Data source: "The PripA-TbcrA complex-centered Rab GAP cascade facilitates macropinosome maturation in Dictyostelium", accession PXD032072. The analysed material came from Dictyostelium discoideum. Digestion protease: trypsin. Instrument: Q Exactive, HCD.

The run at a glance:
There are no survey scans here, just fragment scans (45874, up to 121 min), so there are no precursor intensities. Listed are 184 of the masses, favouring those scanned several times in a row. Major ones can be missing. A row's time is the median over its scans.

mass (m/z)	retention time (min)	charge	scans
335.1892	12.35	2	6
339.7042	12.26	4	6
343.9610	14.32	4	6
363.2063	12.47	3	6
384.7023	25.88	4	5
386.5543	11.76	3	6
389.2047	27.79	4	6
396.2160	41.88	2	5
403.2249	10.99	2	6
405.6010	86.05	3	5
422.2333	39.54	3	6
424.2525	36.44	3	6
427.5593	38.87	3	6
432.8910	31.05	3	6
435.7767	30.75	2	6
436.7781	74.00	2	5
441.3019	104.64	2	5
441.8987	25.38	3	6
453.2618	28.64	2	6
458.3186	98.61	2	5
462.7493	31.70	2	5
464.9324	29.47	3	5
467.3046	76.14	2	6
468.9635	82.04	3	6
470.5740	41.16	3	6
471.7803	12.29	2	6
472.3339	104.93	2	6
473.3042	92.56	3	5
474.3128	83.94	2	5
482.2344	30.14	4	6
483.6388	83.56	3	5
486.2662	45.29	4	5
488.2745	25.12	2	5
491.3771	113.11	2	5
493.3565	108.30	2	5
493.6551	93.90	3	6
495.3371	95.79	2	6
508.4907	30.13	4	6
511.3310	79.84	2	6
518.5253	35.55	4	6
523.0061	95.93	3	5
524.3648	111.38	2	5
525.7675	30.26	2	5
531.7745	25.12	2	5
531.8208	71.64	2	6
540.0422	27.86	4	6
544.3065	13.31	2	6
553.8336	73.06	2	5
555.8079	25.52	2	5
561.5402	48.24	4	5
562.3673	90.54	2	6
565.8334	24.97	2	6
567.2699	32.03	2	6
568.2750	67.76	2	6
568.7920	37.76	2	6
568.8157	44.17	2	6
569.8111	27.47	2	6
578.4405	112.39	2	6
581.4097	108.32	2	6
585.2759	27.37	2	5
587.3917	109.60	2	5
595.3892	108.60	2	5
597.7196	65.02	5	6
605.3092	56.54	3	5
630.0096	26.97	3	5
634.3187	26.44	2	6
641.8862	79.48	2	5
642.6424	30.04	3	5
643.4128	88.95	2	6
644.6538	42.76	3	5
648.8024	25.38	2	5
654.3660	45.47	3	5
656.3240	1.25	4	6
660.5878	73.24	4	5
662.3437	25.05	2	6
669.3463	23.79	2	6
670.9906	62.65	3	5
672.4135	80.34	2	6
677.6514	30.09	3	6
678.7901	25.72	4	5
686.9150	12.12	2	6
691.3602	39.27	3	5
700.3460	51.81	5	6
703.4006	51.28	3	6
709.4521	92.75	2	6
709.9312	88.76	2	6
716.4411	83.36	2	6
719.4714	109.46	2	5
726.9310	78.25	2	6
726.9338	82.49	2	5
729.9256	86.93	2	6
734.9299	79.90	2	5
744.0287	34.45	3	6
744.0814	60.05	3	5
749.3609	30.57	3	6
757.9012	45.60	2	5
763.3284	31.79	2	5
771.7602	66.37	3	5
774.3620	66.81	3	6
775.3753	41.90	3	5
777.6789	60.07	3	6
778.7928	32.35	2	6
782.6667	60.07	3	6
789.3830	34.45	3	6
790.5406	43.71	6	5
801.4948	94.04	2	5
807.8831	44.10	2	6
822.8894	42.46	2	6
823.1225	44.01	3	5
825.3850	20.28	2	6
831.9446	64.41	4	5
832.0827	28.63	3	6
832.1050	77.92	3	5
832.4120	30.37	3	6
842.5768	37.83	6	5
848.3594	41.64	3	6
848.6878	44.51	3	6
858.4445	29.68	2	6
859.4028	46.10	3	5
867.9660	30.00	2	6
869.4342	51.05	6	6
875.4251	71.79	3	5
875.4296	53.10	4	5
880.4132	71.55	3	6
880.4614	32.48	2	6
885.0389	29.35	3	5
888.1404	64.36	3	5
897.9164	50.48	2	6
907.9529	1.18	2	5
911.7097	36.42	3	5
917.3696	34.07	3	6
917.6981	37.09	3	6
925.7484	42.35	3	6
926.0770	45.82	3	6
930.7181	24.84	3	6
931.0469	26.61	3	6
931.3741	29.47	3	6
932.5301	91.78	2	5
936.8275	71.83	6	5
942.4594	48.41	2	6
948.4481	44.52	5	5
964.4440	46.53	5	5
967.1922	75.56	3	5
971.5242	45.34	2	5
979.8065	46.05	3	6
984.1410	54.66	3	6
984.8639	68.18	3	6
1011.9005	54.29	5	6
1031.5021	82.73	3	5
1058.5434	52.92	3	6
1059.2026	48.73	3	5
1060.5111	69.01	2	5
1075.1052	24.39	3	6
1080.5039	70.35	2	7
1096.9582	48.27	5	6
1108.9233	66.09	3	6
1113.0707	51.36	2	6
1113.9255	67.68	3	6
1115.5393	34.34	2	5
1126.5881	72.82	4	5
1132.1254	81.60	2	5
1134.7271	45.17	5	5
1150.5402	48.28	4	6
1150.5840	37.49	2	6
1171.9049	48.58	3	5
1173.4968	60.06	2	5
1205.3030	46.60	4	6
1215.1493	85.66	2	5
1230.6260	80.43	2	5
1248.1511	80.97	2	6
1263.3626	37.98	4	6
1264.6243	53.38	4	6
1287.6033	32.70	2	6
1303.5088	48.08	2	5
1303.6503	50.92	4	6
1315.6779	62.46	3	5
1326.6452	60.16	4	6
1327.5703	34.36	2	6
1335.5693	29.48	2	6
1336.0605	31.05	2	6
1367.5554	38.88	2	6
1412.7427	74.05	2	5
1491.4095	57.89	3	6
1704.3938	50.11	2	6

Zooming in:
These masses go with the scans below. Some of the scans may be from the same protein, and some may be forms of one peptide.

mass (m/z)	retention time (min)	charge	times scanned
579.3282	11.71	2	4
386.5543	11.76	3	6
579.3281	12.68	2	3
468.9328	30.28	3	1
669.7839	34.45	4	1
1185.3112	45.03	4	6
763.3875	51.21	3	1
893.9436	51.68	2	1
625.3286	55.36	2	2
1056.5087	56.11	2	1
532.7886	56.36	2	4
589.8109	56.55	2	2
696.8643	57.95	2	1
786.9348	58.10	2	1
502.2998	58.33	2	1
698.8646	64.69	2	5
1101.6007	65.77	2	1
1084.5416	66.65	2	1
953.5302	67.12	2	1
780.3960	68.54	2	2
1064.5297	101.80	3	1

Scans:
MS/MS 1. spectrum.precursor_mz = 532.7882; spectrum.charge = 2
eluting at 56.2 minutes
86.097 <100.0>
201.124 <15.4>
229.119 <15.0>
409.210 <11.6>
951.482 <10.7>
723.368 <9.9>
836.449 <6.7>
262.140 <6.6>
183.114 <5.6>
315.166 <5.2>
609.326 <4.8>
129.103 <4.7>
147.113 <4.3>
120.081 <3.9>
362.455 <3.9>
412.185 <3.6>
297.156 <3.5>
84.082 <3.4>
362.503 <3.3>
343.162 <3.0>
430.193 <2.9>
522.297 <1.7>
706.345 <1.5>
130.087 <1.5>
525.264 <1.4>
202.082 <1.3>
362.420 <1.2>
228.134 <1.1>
Assigned peaks:
y(1) +K: 147.113
y(2) +D: 262.140
y(3) +F: 409.210
y(4) +L: 522.297
y(5) +S: 609.326
y(6) +N: 723.368
y(7) +I: 836.449
y(8) +D: 951.482
b(2) +ID: 229.119
y(1)-H2O: 129.103
y(1)-NH3: 130.087
y(6)-NH3: 706.345
b(5)-H2O: 525.264
a(2): 201.124
internal NS: 202.082
internal IN: 228.134
internal INS-H2O: 297.156
internal INS: 315.166
internal DIN: 343.162
internal DINS: 430.193
imm(K-NH3): 84.082
imm(L/I): 86.097
imm(F): 120.081
Peptide candidates:
- IDINSLFDK [confident]
From: PH domain-containing protein DDB_G0275795 (DDB_G0275795, Q1ZXL0)

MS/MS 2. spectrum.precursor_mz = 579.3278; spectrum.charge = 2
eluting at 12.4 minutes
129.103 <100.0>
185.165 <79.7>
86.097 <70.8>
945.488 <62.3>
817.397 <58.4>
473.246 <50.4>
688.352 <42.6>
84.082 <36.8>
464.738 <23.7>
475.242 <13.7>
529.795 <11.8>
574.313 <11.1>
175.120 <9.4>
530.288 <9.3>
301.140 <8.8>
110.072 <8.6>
Assigned peaks:
y(1) +R: 175.120
y(3) +HY: 475.242
y(4) +V: 574.313
y(5) +N: 688.352
y(6) +E: 817.397
y(7) +K: 945.488
y(7)^2: 473.246
y(8)^2 +I: 529.795
y(7)-NH3^2: 464.738
a(2): 185.165
imm(K-NH3): 84.082
imm(L/I): 86.097
imm(H): 110.072
Peptide candidates:
- VIKENVHYR [confident]
From: PH domain-containing protein DDB_G0275795 (DDB_G0275795, Q1ZXL0)

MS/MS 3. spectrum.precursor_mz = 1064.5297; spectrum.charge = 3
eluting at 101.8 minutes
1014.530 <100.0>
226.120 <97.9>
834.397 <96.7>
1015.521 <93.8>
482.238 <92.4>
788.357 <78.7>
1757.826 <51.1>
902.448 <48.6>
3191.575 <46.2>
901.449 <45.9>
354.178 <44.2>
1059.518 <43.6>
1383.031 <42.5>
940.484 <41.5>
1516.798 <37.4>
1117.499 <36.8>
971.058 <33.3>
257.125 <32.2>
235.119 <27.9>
Assigned peaks: nothing assigned
Peptide candidates: no confident match

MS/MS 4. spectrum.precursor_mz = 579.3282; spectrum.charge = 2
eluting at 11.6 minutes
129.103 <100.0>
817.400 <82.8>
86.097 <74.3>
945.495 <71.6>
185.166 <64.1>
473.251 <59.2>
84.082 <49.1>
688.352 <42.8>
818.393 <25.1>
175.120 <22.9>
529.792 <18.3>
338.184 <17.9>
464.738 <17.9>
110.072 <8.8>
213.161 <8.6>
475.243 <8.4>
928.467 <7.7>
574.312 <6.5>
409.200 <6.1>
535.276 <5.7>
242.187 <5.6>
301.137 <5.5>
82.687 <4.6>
The same precursor as scan 2. The peaks in common include scan 2's y(1), y(3), y(4), y(5), y(6), y(7), y(7)^2 and y(8)^2.
Assigned peaks:
y(1) +R: 175.120
y(2) +Y: 338.184
y(3) +H: 475.243
y(4) +V: 574.312
y(5) +N: 688.352
y(6) +E: 817.400
y(6)^2: 409.200
y(7) +K: 945.495
y(7)^2: 473.251
y(8)^2 +I: 529.792
b(2) +VI: 213.161
y(7)-NH3: 928.467
y(7)-NH3^2: 464.738
a(2): 185.166
internal IK: 242.187
imm(K-NH3): 84.082
imm(L/I): 86.097
imm(H): 110.072
Peptide candidates:
- VIKENVHYR [confident]
From: PH domain-containing protein DDB_G0275795 (DDB_G0275795, Q1ZXL0)

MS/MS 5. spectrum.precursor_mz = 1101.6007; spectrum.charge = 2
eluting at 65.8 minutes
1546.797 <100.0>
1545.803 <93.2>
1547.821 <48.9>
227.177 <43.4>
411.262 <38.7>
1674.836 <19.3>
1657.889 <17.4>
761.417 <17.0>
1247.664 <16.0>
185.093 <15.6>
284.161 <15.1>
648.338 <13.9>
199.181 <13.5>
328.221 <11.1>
Assigned peaks:
y(6): 648.338
y(7) +L: 761.417
y(11): 1247.664
y(14) +PNS: 1545.803
y(15) +E: 1674.836
b(2) +LI: 227.177
b(3) +T: 328.221
b(4)-H2O: 411.262
a(2): 199.181
internal SP: 185.093
y(14) iso1: 1546.797
Peptide candidates:
- LITTVEPNSPFEILNVNSSK [probable]
From: Actin-binding protein F (abpF, Q54ET6)

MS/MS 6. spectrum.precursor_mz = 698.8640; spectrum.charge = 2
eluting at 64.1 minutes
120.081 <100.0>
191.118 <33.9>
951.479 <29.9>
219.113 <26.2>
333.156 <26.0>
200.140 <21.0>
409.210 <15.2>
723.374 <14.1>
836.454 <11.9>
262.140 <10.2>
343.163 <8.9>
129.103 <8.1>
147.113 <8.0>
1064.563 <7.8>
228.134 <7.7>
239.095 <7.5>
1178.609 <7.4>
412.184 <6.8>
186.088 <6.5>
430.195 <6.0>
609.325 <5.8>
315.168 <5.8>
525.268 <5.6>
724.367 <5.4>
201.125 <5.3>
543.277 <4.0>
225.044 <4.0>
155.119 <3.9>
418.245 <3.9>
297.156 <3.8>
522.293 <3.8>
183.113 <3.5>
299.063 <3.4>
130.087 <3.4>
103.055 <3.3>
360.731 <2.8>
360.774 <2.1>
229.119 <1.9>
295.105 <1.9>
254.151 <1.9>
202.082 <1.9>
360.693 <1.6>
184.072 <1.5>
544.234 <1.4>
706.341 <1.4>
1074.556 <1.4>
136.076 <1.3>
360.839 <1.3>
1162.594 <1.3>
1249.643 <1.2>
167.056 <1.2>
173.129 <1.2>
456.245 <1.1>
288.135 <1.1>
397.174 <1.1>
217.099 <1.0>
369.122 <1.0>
Against scan 1, this peptide measures about 332.15 Da heavier. Recurring here: scan 1's y(1), y(2), y(3), y(4), y(5), y(6), y(7) and y(8).
Assigned peaks:
y(1) +K: 147.113
y(2) +D: 262.140
y(3) +F: 409.210
y(4) +L: 522.293
y(5) +S: 609.325
y(6) +N: 723.374
y(7) +I: 836.454
y(8) +D: 951.479
y(9) +I: 1064.563
y(10) +N: 1178.609
y(11) +A: 1249.643
b(2) +FA: 219.113
b(3) +N: 333.156
y(1)-H2O: 129.103
y(1)-NH3: 130.087
y(6)-NH3: 706.341
a(2): 191.118
internal SL-CO: 173.129
internal SL-H2O: 183.113
internal NS-H2O: 184.072
internal AN: 186.088
internal NI-CO: 200.140
internal SL: 201.125
internal NS: 202.082
internal NI: 228.134
internal ID: 229.119
internal INS-H2O: 297.156
internal INS: 315.168
internal NID: 343.163
internal DINS: 430.195
internal NIDI: 456.245
imm(F): 120.081
Peptide candidates:
- FANIDINSLFDK [confident]
From: PH domain-containing protein DDB_G0275795 (DDB_G0275795, Q1ZXL0)

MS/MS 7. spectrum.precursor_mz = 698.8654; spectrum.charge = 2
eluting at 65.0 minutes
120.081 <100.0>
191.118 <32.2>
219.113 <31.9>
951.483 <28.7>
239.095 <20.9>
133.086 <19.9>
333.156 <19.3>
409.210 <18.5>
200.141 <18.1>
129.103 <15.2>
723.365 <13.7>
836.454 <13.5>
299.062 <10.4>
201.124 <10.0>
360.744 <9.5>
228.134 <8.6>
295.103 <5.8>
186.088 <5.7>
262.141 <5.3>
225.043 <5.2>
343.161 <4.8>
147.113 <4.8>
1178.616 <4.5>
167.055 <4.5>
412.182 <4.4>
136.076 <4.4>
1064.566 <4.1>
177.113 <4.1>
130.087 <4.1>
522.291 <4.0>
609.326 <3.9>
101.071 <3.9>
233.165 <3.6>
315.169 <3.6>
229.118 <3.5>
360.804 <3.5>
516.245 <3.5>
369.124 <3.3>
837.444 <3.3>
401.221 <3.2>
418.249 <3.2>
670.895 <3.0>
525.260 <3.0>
Same precursor as scan 6. Shared peaks include scan 6's y(3), y(4), y(5), y(6), y(7), y(8), y(9) and y(10).
Assigned peaks:
y(1) +K: 147.113
y(2) +D: 262.141
y(3) +F: 409.210
y(4) +L: 522.291
y(5) +S: 609.326
y(6) +N: 723.365
y(7) +I: 836.454
y(8) +D: 951.483
y(9) +I: 1064.566
y(10) +N: 1178.616
b(2) +FA: 219.113
b(3) +N: 333.156
y(1)-H2O: 129.103
y(1)-NH3: 130.087
a(2): 191.118
internal AN: 186.088
internal NI-CO: 200.141
internal SL: 201.124
internal NI: 228.134
internal ID: 229.118
internal INS: 315.169
internal NID: 343.161
imm(F): 120.081
Peptide candidates:
- FANIDINSLFDK [confident]
From: PH domain-containing protein DDB_G0275795 (DDB_G0275795, Q1ZXL0)

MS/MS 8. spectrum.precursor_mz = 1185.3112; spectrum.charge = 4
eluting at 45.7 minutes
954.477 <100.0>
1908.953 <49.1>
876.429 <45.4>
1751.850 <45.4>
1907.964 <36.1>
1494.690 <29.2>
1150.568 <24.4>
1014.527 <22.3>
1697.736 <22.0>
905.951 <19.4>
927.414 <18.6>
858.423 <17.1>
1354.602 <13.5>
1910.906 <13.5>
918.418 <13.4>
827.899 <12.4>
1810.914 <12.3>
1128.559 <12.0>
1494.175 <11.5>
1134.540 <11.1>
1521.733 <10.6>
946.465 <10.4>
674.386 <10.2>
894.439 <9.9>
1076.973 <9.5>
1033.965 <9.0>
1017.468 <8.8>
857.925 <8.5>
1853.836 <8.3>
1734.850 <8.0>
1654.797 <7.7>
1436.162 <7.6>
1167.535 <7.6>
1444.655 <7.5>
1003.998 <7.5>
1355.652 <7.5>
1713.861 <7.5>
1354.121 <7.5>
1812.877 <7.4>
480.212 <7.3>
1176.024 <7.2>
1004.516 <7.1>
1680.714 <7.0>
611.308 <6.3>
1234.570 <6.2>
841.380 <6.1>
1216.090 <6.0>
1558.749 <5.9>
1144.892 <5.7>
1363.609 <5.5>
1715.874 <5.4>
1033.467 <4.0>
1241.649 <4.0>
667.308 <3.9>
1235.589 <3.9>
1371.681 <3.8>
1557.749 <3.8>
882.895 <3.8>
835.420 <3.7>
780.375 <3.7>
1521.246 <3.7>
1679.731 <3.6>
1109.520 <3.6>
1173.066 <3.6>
Assigned peaks: nothing assigned
Peptide candidates: unknown

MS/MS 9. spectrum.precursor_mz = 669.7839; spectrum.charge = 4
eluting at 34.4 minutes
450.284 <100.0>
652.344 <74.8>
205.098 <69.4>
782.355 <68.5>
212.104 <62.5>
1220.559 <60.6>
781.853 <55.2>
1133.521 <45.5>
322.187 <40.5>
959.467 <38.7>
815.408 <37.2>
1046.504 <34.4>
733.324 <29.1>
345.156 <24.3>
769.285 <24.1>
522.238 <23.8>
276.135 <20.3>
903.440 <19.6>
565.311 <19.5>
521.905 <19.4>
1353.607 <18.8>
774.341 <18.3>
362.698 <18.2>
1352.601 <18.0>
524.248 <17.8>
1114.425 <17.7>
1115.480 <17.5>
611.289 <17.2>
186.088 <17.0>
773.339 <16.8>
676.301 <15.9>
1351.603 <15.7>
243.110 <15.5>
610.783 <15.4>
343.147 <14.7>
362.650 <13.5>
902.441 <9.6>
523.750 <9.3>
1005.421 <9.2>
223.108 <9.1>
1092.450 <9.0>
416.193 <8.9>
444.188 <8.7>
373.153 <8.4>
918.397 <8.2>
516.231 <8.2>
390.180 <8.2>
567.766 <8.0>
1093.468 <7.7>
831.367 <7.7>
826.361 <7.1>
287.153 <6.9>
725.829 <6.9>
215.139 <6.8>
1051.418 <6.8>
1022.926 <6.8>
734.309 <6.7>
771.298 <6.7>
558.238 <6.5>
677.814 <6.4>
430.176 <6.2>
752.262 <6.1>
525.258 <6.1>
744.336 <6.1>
Assigned peaks: nothing assigned
Peptide candidates: unknown

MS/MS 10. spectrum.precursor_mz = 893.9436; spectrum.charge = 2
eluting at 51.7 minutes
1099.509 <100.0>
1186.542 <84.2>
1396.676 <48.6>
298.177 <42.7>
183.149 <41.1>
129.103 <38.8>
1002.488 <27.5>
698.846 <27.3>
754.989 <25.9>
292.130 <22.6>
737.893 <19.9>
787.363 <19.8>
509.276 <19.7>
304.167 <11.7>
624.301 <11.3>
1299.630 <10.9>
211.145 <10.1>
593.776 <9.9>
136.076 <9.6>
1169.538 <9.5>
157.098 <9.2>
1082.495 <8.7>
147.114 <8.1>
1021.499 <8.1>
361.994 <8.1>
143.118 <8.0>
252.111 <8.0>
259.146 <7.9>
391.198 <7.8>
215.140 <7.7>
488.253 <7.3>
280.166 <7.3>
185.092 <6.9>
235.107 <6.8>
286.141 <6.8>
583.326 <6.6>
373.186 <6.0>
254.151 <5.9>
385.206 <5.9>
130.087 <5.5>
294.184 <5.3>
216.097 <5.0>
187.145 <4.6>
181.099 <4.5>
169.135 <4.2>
Assigned peaks:
y(1) +K: 147.114
y(2) +F: 294.184
y(4) +TN: 509.276
y(5) +D: 624.301
y(6) +Y: 787.363
y(9) +PSQ: 1099.509
y(10) +S: 1186.542
y(10)^2: 593.776
y(11) +I: 1299.630
y(12) +P: 1396.676
y(12)^2: 698.846
b(2) +VG: 157.098
b(3) +F: 304.167
b(4) +S: 391.198
b(5) +P: 488.253
y(1)-NH3: 130.087
y(9)-NH3: 1082.495
b(4)-H2O: 373.186
b(6)-H2O: 583.326
a(2): 129.103
internal PI-CO: 183.149
internal SP: 185.092
internal PI: 211.145
internal SQ: 216.097
internal FS: 235.107
internal SPI-H2O: 280.166
internal QY: 292.130
internal SPI: 298.177
imm(Y): 136.076
Peptide candidates:
- VGFSPISPSQYDTNFK [confident]
From: Actin-binding protein F (abpF, Q54ET6)

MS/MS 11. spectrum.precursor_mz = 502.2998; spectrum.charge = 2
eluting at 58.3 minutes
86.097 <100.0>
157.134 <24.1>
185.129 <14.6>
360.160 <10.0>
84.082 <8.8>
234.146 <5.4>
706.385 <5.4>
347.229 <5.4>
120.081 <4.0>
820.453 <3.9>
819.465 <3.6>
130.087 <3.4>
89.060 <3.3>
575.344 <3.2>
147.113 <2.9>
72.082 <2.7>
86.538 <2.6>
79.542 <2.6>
Assigned peaks:
y(1) +K: 147.113
y(2) +S: 234.146
y(3) +L: 347.229
y(5) +DI: 575.344
y(6) +M: 706.385
y(7) +I: 819.465
b(2) +IA: 185.129
y(1)-NH3: 130.087
a(2): 157.134
internal IMD: 360.160
imm(K-NH3): 84.082
imm(L/I): 86.097
Peptide candidates:
- IAIMDILSK [confident]
From: 26S proteasome non-ATPase regulatory subunit 2 (psmD2, Q54BC6)

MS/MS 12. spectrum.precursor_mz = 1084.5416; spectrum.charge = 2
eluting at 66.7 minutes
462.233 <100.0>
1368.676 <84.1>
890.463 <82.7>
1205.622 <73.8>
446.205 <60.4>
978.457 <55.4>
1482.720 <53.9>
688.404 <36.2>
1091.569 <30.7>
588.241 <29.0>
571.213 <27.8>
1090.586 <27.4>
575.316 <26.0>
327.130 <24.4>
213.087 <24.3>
Assigned peaks:
y(4): 462.233
y(5) +I: 575.316
y(6) +I: 688.404
y(8) +SD: 890.463
y(10) +SI: 1090.586
y(11) +D: 1205.622
y(12) +Y: 1368.676
y(13) +N: 1482.720
y(17)^2: 978.457
internal PD: 213.087
internal PDN: 327.130
internal PDNFN: 588.241
Peptide candidates:
- IVPDNFNYDSISDIINNSK [confident]
From: 26S proteasome non-ATPase regulatory subunit 2 (psmD2, Q54BC6)

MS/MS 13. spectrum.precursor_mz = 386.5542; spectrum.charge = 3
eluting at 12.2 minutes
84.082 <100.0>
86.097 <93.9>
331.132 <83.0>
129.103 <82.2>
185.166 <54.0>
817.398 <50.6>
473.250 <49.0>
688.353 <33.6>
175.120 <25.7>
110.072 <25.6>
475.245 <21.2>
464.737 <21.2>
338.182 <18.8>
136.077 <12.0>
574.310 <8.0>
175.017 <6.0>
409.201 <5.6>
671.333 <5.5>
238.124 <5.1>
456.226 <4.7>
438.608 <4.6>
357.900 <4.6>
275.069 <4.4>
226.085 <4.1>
The same neutral mass as scan 2, in a different charge state and at about the same time. Recurring here: that scan's y(1), y(3), y(4), y(5), y(6) and y(7)^2.
Assigned peaks:
y(1) +R: 175.120
y(2) +Y: 338.182
y(3) +H: 475.245
y(3)^2: 238.124
y(4) +V: 574.310
y(5) +N: 688.353
y(6) +E: 817.398
y(6)^2: 409.201
y(7)^2 +K: 473.250
y(5)-NH3: 671.333
y(7)-NH3^2: 464.737
a(2): 185.166
imm(K-NH3): 84.082
imm(L/I): 86.097
imm(H): 110.072
imm(Y): 136.077
Peptide candidates:
- VIKENVHYR [confident]
From: PH domain-containing protein DDB_G0275795 (DDB_G0275795, Q1ZXL0)

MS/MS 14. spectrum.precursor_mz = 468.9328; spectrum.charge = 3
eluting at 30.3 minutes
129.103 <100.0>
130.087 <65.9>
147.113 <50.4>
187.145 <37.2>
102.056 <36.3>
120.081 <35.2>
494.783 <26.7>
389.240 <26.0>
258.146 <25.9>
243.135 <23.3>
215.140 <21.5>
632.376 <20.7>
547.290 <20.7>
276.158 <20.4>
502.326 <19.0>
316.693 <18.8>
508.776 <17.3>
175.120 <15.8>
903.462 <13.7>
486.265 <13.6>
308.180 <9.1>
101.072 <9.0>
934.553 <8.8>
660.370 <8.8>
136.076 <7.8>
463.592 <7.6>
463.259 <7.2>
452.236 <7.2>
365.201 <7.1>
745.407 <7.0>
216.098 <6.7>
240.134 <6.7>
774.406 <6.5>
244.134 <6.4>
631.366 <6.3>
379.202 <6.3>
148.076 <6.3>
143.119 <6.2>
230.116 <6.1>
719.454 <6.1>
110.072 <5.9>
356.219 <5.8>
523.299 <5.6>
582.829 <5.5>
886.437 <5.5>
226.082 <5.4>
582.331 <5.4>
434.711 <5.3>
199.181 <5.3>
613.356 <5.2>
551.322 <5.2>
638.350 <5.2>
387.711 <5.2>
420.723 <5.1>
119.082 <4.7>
Assigned peaks:
y(1) +K: 147.113
y(2) +E: 276.158
y(3) +I: 389.240
y(4) +I: 502.326
b(8): 903.462
b(8)^2: 452.236
b(9)^2 +I: 508.776
y(1)-H2O: 129.103
y(1)-NH3: 130.087
y(2)-H2O: 258.146
b(8)-NH3: 886.437
p-NH3^3: 463.259
internal IIE: 356.219
imm(E): 102.056
p-NH3^3 iso1: 463.592
Peptide candidates:
- TTKTKDNNIIEK [probable]
From: Uncharacterized protein (DDB_G0268280, Q55GQ7)

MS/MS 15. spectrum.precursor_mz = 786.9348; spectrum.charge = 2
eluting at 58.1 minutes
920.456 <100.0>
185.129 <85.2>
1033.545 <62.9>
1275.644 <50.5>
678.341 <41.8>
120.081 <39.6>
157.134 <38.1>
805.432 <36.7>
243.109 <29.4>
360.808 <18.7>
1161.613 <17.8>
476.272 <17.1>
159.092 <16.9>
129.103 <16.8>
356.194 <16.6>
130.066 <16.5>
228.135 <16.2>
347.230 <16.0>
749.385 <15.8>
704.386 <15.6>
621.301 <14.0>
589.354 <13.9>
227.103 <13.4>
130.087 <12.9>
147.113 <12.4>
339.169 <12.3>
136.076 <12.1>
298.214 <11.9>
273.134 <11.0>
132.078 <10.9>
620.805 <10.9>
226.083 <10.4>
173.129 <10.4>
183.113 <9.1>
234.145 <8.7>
Assigned peaks:
y(1) +K: 147.113
y(3) +SL: 347.230
y(4) +E: 476.272
y(5) +I: 589.354
y(6) +D: 704.386
y(7) +T: 805.432
y(8) +D: 920.456
y(9) +L: 1033.545
y(10) +Q: 1161.613
y(11) +N: 1275.644
b(2) +IA: 185.129
b(3) +L: 298.214
y(1)-H2O: 129.103
y(1)-NH3: 130.087
a(2): 157.134
internal LN: 228.135
internal NQ: 243.109
internal LNQ: 356.194
Peptide candidates:
- IALNQLDTDIESLK [confident]
From: Actin-binding protein F (abpF, Q54ET6)

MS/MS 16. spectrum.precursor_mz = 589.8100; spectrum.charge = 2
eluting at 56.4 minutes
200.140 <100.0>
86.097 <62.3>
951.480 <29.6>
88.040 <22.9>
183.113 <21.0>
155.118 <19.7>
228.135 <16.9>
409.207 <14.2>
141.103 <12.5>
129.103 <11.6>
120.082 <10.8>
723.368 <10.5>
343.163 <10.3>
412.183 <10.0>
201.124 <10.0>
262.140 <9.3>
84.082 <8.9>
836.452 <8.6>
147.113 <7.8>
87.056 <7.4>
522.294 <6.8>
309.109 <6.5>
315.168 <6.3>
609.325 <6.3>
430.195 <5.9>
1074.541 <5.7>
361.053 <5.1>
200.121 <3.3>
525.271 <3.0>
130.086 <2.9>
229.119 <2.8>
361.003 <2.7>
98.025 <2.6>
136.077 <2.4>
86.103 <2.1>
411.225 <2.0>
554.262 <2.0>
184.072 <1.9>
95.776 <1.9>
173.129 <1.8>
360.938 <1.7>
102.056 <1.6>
Against scan 1, the neutral mass is about 114.04 Da heavier. Recurring here: that scan's y(1), y(2), y(3), y(4), y(5), y(6), y(7) and y(8). Shifted by that mass: that scan's b(2) to 343.163 (b(3) here).
Assigned peaks:
y(1) +K: 147.113
y(2) +D: 262.140
y(3) +F: 409.207
y(4) +L: 522.294
y(5) +S: 609.325
y(6) +N: 723.368
y(7) +I: 836.452
y(8) +D: 951.480
b(2) +NI: 228.135
b(3) +D: 343.163
y(1)-H2O: 129.103
y(1)-NH3: 130.086
a(1): 87.056
a(2): 200.140
a(3): 315.168
internal SL-CO: 173.129
internal SL-H2O: 183.113
internal SL: 201.124
internal ID: 229.119
internal DINS: 430.195
imm(K-NH3): 84.082
imm(L/I): 86.097
imm(D): 88.040
imm(F): 120.082
Peptide candidates:
- NIDINSLFDK [confident]
From: PH domain-containing protein DDB_G0275795 (DDB_G0275795, Q1ZXL0)

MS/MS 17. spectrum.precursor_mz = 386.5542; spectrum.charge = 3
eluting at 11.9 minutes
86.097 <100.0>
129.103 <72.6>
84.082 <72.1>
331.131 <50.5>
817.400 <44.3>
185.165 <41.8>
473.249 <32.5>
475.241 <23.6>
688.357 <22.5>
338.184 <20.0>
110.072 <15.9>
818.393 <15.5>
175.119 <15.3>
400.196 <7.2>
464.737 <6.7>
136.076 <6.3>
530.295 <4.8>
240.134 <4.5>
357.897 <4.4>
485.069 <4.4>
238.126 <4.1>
Same precursor as scan 13 and at about the same time. The peaks in common include that scan's y(1), y(2), y(3), y(3)^2, y(5), y(6) and y(7)^2.
Assigned peaks:
y(1) +R: 175.119
y(2) +Y: 338.184
y(3) +H: 475.241
y(3)^2: 238.126
y(5) +NV: 688.357
y(6) +E: 817.400
y(7)^2 +K: 473.249
y(6)-H2O^2: 400.196
y(7)-NH3^2: 464.737
a(2): 185.165
imm(K-NH3): 84.082
imm(L/I): 86.097
imm(H): 110.072
imm(Y): 136.076
Peptide candidates:
- VIKENVHYR [confident]
From: PH domain-containing protein DDB_G0275795 (DDB_G0275795, Q1ZXL0)

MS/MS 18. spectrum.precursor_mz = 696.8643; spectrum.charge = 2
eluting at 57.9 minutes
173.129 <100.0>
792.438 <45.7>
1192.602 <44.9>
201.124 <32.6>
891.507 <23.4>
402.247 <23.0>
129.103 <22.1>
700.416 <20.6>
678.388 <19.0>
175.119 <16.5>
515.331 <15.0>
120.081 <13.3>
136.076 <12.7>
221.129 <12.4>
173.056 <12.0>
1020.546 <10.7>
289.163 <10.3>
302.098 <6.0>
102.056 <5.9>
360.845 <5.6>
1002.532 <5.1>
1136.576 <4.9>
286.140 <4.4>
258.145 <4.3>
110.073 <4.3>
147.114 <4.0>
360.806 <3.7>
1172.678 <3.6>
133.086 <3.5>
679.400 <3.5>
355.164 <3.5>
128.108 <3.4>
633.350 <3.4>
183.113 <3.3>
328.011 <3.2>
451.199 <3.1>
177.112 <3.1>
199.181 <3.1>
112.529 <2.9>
Assigned peaks:
y(1) +R: 175.119
y(2) +N: 289.163
y(3) +L: 402.247
y(4) +I: 515.331
y(5) +Y: 678.388
y(6) +N: 792.438
y(7) +V: 891.507
y(8) +E: 1020.546
y(10) +GD: 1192.602
b(2) +SL: 201.124
b(3) +G: 258.145
y(8)-H2O: 1002.532
b(2)-H2O: 183.113
b(4)-H2O: 355.164
a(2): 173.129
internal GD: 173.056
internal LGD: 286.140
internal GDE: 302.098
imm(E): 102.056
imm(Y): 136.076
Peptide candidates:
- SLGDEVNYILNR [confident]
From: Actin-binding protein F (abpF, Q54ET6)

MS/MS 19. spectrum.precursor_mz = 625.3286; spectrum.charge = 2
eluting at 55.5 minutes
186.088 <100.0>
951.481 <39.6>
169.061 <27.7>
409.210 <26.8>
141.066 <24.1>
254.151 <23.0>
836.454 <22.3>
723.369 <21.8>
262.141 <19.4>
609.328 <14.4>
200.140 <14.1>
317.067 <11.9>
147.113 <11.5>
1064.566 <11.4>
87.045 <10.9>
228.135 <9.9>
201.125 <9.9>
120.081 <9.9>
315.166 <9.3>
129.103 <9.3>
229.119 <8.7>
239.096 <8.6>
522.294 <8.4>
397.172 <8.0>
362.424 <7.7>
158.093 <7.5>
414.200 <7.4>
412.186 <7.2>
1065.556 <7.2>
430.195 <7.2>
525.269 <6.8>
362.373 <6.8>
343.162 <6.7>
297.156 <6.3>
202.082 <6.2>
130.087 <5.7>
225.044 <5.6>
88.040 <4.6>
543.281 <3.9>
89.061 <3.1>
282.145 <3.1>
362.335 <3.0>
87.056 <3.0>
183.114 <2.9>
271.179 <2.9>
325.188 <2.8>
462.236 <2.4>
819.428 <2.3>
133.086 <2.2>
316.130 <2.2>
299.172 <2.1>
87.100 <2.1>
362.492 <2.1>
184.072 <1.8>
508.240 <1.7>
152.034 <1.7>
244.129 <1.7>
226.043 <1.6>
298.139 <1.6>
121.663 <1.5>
Relative to scan 16, the neutral mass is about 71.04 Da heavier. Recurring here: scan 16's y(1), y(2), y(3), y(4), y(5), y(6), y(7) and y(8). Shifted by that mass: scan 16's b(2) to 299.172 (b(3) here), b(3) to 414.200 (b(4) here).
Assigned peaks:
y(1) +K: 147.113
y(2) +D: 262.141
y(3) +F: 409.210
y(4) +L: 522.294
y(5) +S: 609.328
y(6) +N: 723.369
y(7) +I: 836.454
y(8) +D: 951.481
y(9) +I: 1064.566
b(2) +AN: 186.088
b(3) +I: 299.172
b(4) +D: 414.200
y(1)-H2O: 129.103
y(1)-NH3: 130.087
y(2)-H2O: 244.129
y(7)-NH3: 819.428
b(2)-NH3: 169.061
b(3)-NH3: 282.145
b(4)-NH3: 397.172
a(2): 158.093
a(3): 271.179
internal SL-H2O: 183.114
internal NS-H2O: 184.072
internal NI-CO: 200.140
internal SL: 201.125
internal NS: 202.082
internal NI: 228.135
internal ID: 229.119
internal INS-H2O: 297.156
internal INS: 315.166
internal NID: 343.162
internal DINS: 430.195
internal NSLF: 462.236
imm(N): 87.056
imm(D): 88.040
imm(F): 120.081
Peptide candidates:
- ANIDINSLFDK [confident]
From: PH domain-containing protein DDB_G0275795 (DDB_G0275795, Q1ZXL0)

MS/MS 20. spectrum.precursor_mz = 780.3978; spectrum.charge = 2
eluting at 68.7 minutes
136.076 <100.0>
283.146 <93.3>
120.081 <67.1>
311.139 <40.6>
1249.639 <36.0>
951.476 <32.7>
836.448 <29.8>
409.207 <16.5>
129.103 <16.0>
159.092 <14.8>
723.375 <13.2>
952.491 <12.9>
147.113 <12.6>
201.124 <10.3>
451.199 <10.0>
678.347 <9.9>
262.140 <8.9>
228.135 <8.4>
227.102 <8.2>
Against scan 7, this peptide measures about 163.06 Da heavier. Shared peaks include that scan's y(1), y(2), y(3), y(6) and y(7).
Assigned peaks:
y(1) +K: 147.113
y(2) +D: 262.140
y(3) +F: 409.207
y(6) +NSL: 723.375
y(7) +I: 836.448
y(11): 1249.639
b(2) +YF: 311.139
b(8): 951.476
y(1)-H2O: 129.103
a(2): 283.146
internal SL: 201.124
internal NI: 228.135
imm(F): 120.081
imm(Y): 136.076
Peptide candidates:
- YFANIDINSLFDK [confident]
From: PH domain-containing protein DDB_G0275795 (DDB_G0275795, Q1ZXL0)

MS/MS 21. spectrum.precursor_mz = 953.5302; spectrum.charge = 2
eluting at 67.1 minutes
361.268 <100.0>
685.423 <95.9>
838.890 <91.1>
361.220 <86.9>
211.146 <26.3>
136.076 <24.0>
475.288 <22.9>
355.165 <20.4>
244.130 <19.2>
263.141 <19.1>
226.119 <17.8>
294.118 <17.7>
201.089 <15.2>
Assigned peaks:
y(4): 475.288
y(6) +PL: 685.423
b(2) +DK: 244.130
b(2)-H2O: 226.119
b(3)-H2O: 355.165
Peptide candidates:
- DKEFFDQVVLPLVQTK [possible]
From: Actin-binding protein F (abpF, Q54ET6), if the peptide is right

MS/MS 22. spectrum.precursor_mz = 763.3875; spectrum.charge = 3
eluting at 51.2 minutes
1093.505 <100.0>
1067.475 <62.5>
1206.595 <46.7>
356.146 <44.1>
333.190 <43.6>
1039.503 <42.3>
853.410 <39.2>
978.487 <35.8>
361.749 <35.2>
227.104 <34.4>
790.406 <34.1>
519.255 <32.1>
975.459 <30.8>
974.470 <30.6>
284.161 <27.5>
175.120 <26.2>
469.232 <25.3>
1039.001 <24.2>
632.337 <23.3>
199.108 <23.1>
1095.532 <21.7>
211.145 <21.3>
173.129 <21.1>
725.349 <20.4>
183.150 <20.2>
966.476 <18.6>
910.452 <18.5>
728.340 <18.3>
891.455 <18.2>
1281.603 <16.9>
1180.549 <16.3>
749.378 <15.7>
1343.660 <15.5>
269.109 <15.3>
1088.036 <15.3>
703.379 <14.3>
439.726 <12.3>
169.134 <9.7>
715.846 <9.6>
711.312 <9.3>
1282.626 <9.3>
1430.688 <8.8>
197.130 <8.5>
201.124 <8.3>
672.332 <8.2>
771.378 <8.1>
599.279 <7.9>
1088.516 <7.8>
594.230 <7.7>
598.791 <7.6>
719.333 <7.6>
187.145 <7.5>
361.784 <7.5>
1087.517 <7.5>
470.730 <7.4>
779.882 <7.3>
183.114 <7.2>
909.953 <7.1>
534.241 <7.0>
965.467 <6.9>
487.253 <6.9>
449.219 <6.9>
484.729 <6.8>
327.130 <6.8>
Assigned peaks:
y(1) +R: 175.120
y(3) +SA: 333.190
y(5) +AD: 519.255
y(6) +I: 632.337
y(7) +A: 703.379
y(8) +S: 790.406
y(9) +T: 891.455
y(10) +S: 978.487
y(11) +D: 1093.505
y(12) +L: 1206.595
y(13) +H: 1343.660
y(13)^2: 672.332
y(14) +S: 1430.688
y(14)^2: 715.846
y(15)^2 +Q: 779.882
y(16)^2 +F: 853.410
y(17)^2 +I: 909.953
y(18)^2 +E: 974.470
y(19)^2 +E: 1039.001
y(20)^2 +P: 1087.517
y(20)^3: 725.349
b(2) +LP: 211.145
b(4) +EE: 469.232
b(13)^2: 749.378
y(18)-H2O^2: 965.467
a(2): 183.150
internal PE-CO: 199.108
internal PE: 227.104
internal PEE: 356.146
y(17)^2 iso1: 910.452
y(19)^2 iso1: 1039.503
Peptide candidates:
- LPEEIFQSHLDSTSAIADSAR isolated at M+1 [confident]
From: 26S proteasome non-ATPase regulatory subunit 2 (psmD2, Q54BC6)

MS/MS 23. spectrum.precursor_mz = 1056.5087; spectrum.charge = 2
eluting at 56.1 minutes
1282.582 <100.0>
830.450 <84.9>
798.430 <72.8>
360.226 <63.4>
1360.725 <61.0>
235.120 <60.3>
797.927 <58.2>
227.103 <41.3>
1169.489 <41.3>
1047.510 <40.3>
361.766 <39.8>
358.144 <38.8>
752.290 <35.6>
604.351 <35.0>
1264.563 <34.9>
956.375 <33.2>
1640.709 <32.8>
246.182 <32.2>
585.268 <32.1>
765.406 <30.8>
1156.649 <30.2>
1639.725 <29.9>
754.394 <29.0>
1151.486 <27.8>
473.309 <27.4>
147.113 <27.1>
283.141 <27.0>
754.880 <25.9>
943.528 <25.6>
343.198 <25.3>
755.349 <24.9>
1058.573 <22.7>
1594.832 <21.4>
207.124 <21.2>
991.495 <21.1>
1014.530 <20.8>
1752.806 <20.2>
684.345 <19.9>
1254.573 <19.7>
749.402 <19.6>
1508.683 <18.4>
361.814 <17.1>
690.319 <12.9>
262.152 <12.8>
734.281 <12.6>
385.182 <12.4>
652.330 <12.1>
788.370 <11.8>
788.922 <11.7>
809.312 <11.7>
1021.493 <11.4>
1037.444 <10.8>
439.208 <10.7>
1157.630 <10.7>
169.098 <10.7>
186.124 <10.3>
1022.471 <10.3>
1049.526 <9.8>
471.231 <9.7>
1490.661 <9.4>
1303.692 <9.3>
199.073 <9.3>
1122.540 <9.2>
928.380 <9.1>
Assigned peaks:
y(1) +K: 147.113
y(2) +V: 246.182
y(3) +N: 360.226
y(4) +I: 473.309
y(5) +M: 604.351
y(7) +PE: 830.450
y(8) +L: 943.528
y(10) +VN: 1156.649
y(11) +F: 1303.692
y(12) +G: 1360.725
y(13)^2 +H: 749.402
y(14) +P: 1594.832
y(14)^2: 797.927
b(7): 752.290
b(8) +G: 809.312
b(9) +F: 956.375
b(11) +VN: 1169.489
b(12) +L: 1282.582
b(13)^2 +P: 690.319
b(14) +E: 1508.683
b(15) +M: 1639.725
b(16) +I: 1752.806
y(3)-NH3: 343.198
y(14)-H2O^2: 788.922
b(7)-H2O: 734.281
b(10)-H2O: 1037.444
b(11)-H2O: 1151.486
b(12)-H2O: 1264.563
b(14)-H2O: 1490.661
a(9): 928.380
a(12): 1254.573
p-H2O^2: 1047.510
internal PH-CO: 207.124
internal EP: 227.103
internal PH: 235.120
internal PEM: 358.144
internal PHGF: 439.208
internal LPEM: 471.231
internal PEMINV: 684.345
y(14)^2 iso1: 798.430
Peptide candidates:
- EGDSEPHGFVNLPEMINVK [likely]

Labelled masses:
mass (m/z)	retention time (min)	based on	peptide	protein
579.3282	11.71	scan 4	VIKENVHYR	DDB_G0275795
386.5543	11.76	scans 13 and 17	VIKENVHYR	DDB_G0275795
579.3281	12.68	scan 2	VIKENVHYR	DDB_G0275795
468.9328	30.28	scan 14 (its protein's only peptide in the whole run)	TTKTKDNNIIEK	Uncharacterized protein (Q55GQ7) (rests on one peptide)
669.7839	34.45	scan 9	unassigned	-
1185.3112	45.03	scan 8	unassigned	-
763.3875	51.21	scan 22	LPEEIFQSHLDSTSAIADSAR isolated at M+1	psmD2
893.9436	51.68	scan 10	VGFSPISPSQYDTNFK	abpF
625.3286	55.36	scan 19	ANIDINSLFDK	DDB_G0275795
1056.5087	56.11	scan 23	EGDSEPHGFVNLPEMINVK (uncertain)	-
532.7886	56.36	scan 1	IDINSLFDK	DDB_G0275795
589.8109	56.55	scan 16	NIDINSLFDK	DDB_G0275795
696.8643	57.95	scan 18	SLGDEVNYILNR	abpF
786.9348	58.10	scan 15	IALNQLDTDIESLK	abpF
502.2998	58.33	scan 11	IAIMDILSK	psmD2
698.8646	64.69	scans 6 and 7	FANIDINSLFDK	DDB_G0275795
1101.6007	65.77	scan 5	LITTVEPNSPFEILNVNSSK	abpF
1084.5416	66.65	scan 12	IVPDNFNYDSISDIINNSK	psmD2
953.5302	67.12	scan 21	DKEFFDQVVLPLVQTK (uncertain)	abpF, if the peptide is right
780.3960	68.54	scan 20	YFANIDINSLFDK	DDB_G0275795
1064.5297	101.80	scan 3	unassigned	-

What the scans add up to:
- Scans 1, 2, 4, 6, 7, 13, 16, 17, 19 and 20: 6 peptides of PH domain-containing protein DDB_G0275795 (DDB_G0275795, Q1ZXL0). These scans cover residues 774-795 of its 808 residues.
- Scans 5, 10, 15 and 18: 4 peptides of Actin-binding protein F (abpF, Q54ET6). These scans cover residues 1040-1051, 1206-1225 and 1356-1385 of its 2364 residues. Scan 21 may belong here too.
- Scans 11, 12 and 22: 3 peptides of 26S proteasome non-ATPase regulatory subunit 2 (psmD2, Q54BC6). These scans cover residues 314-332, 351-371 and 681-689 of its 893 residues.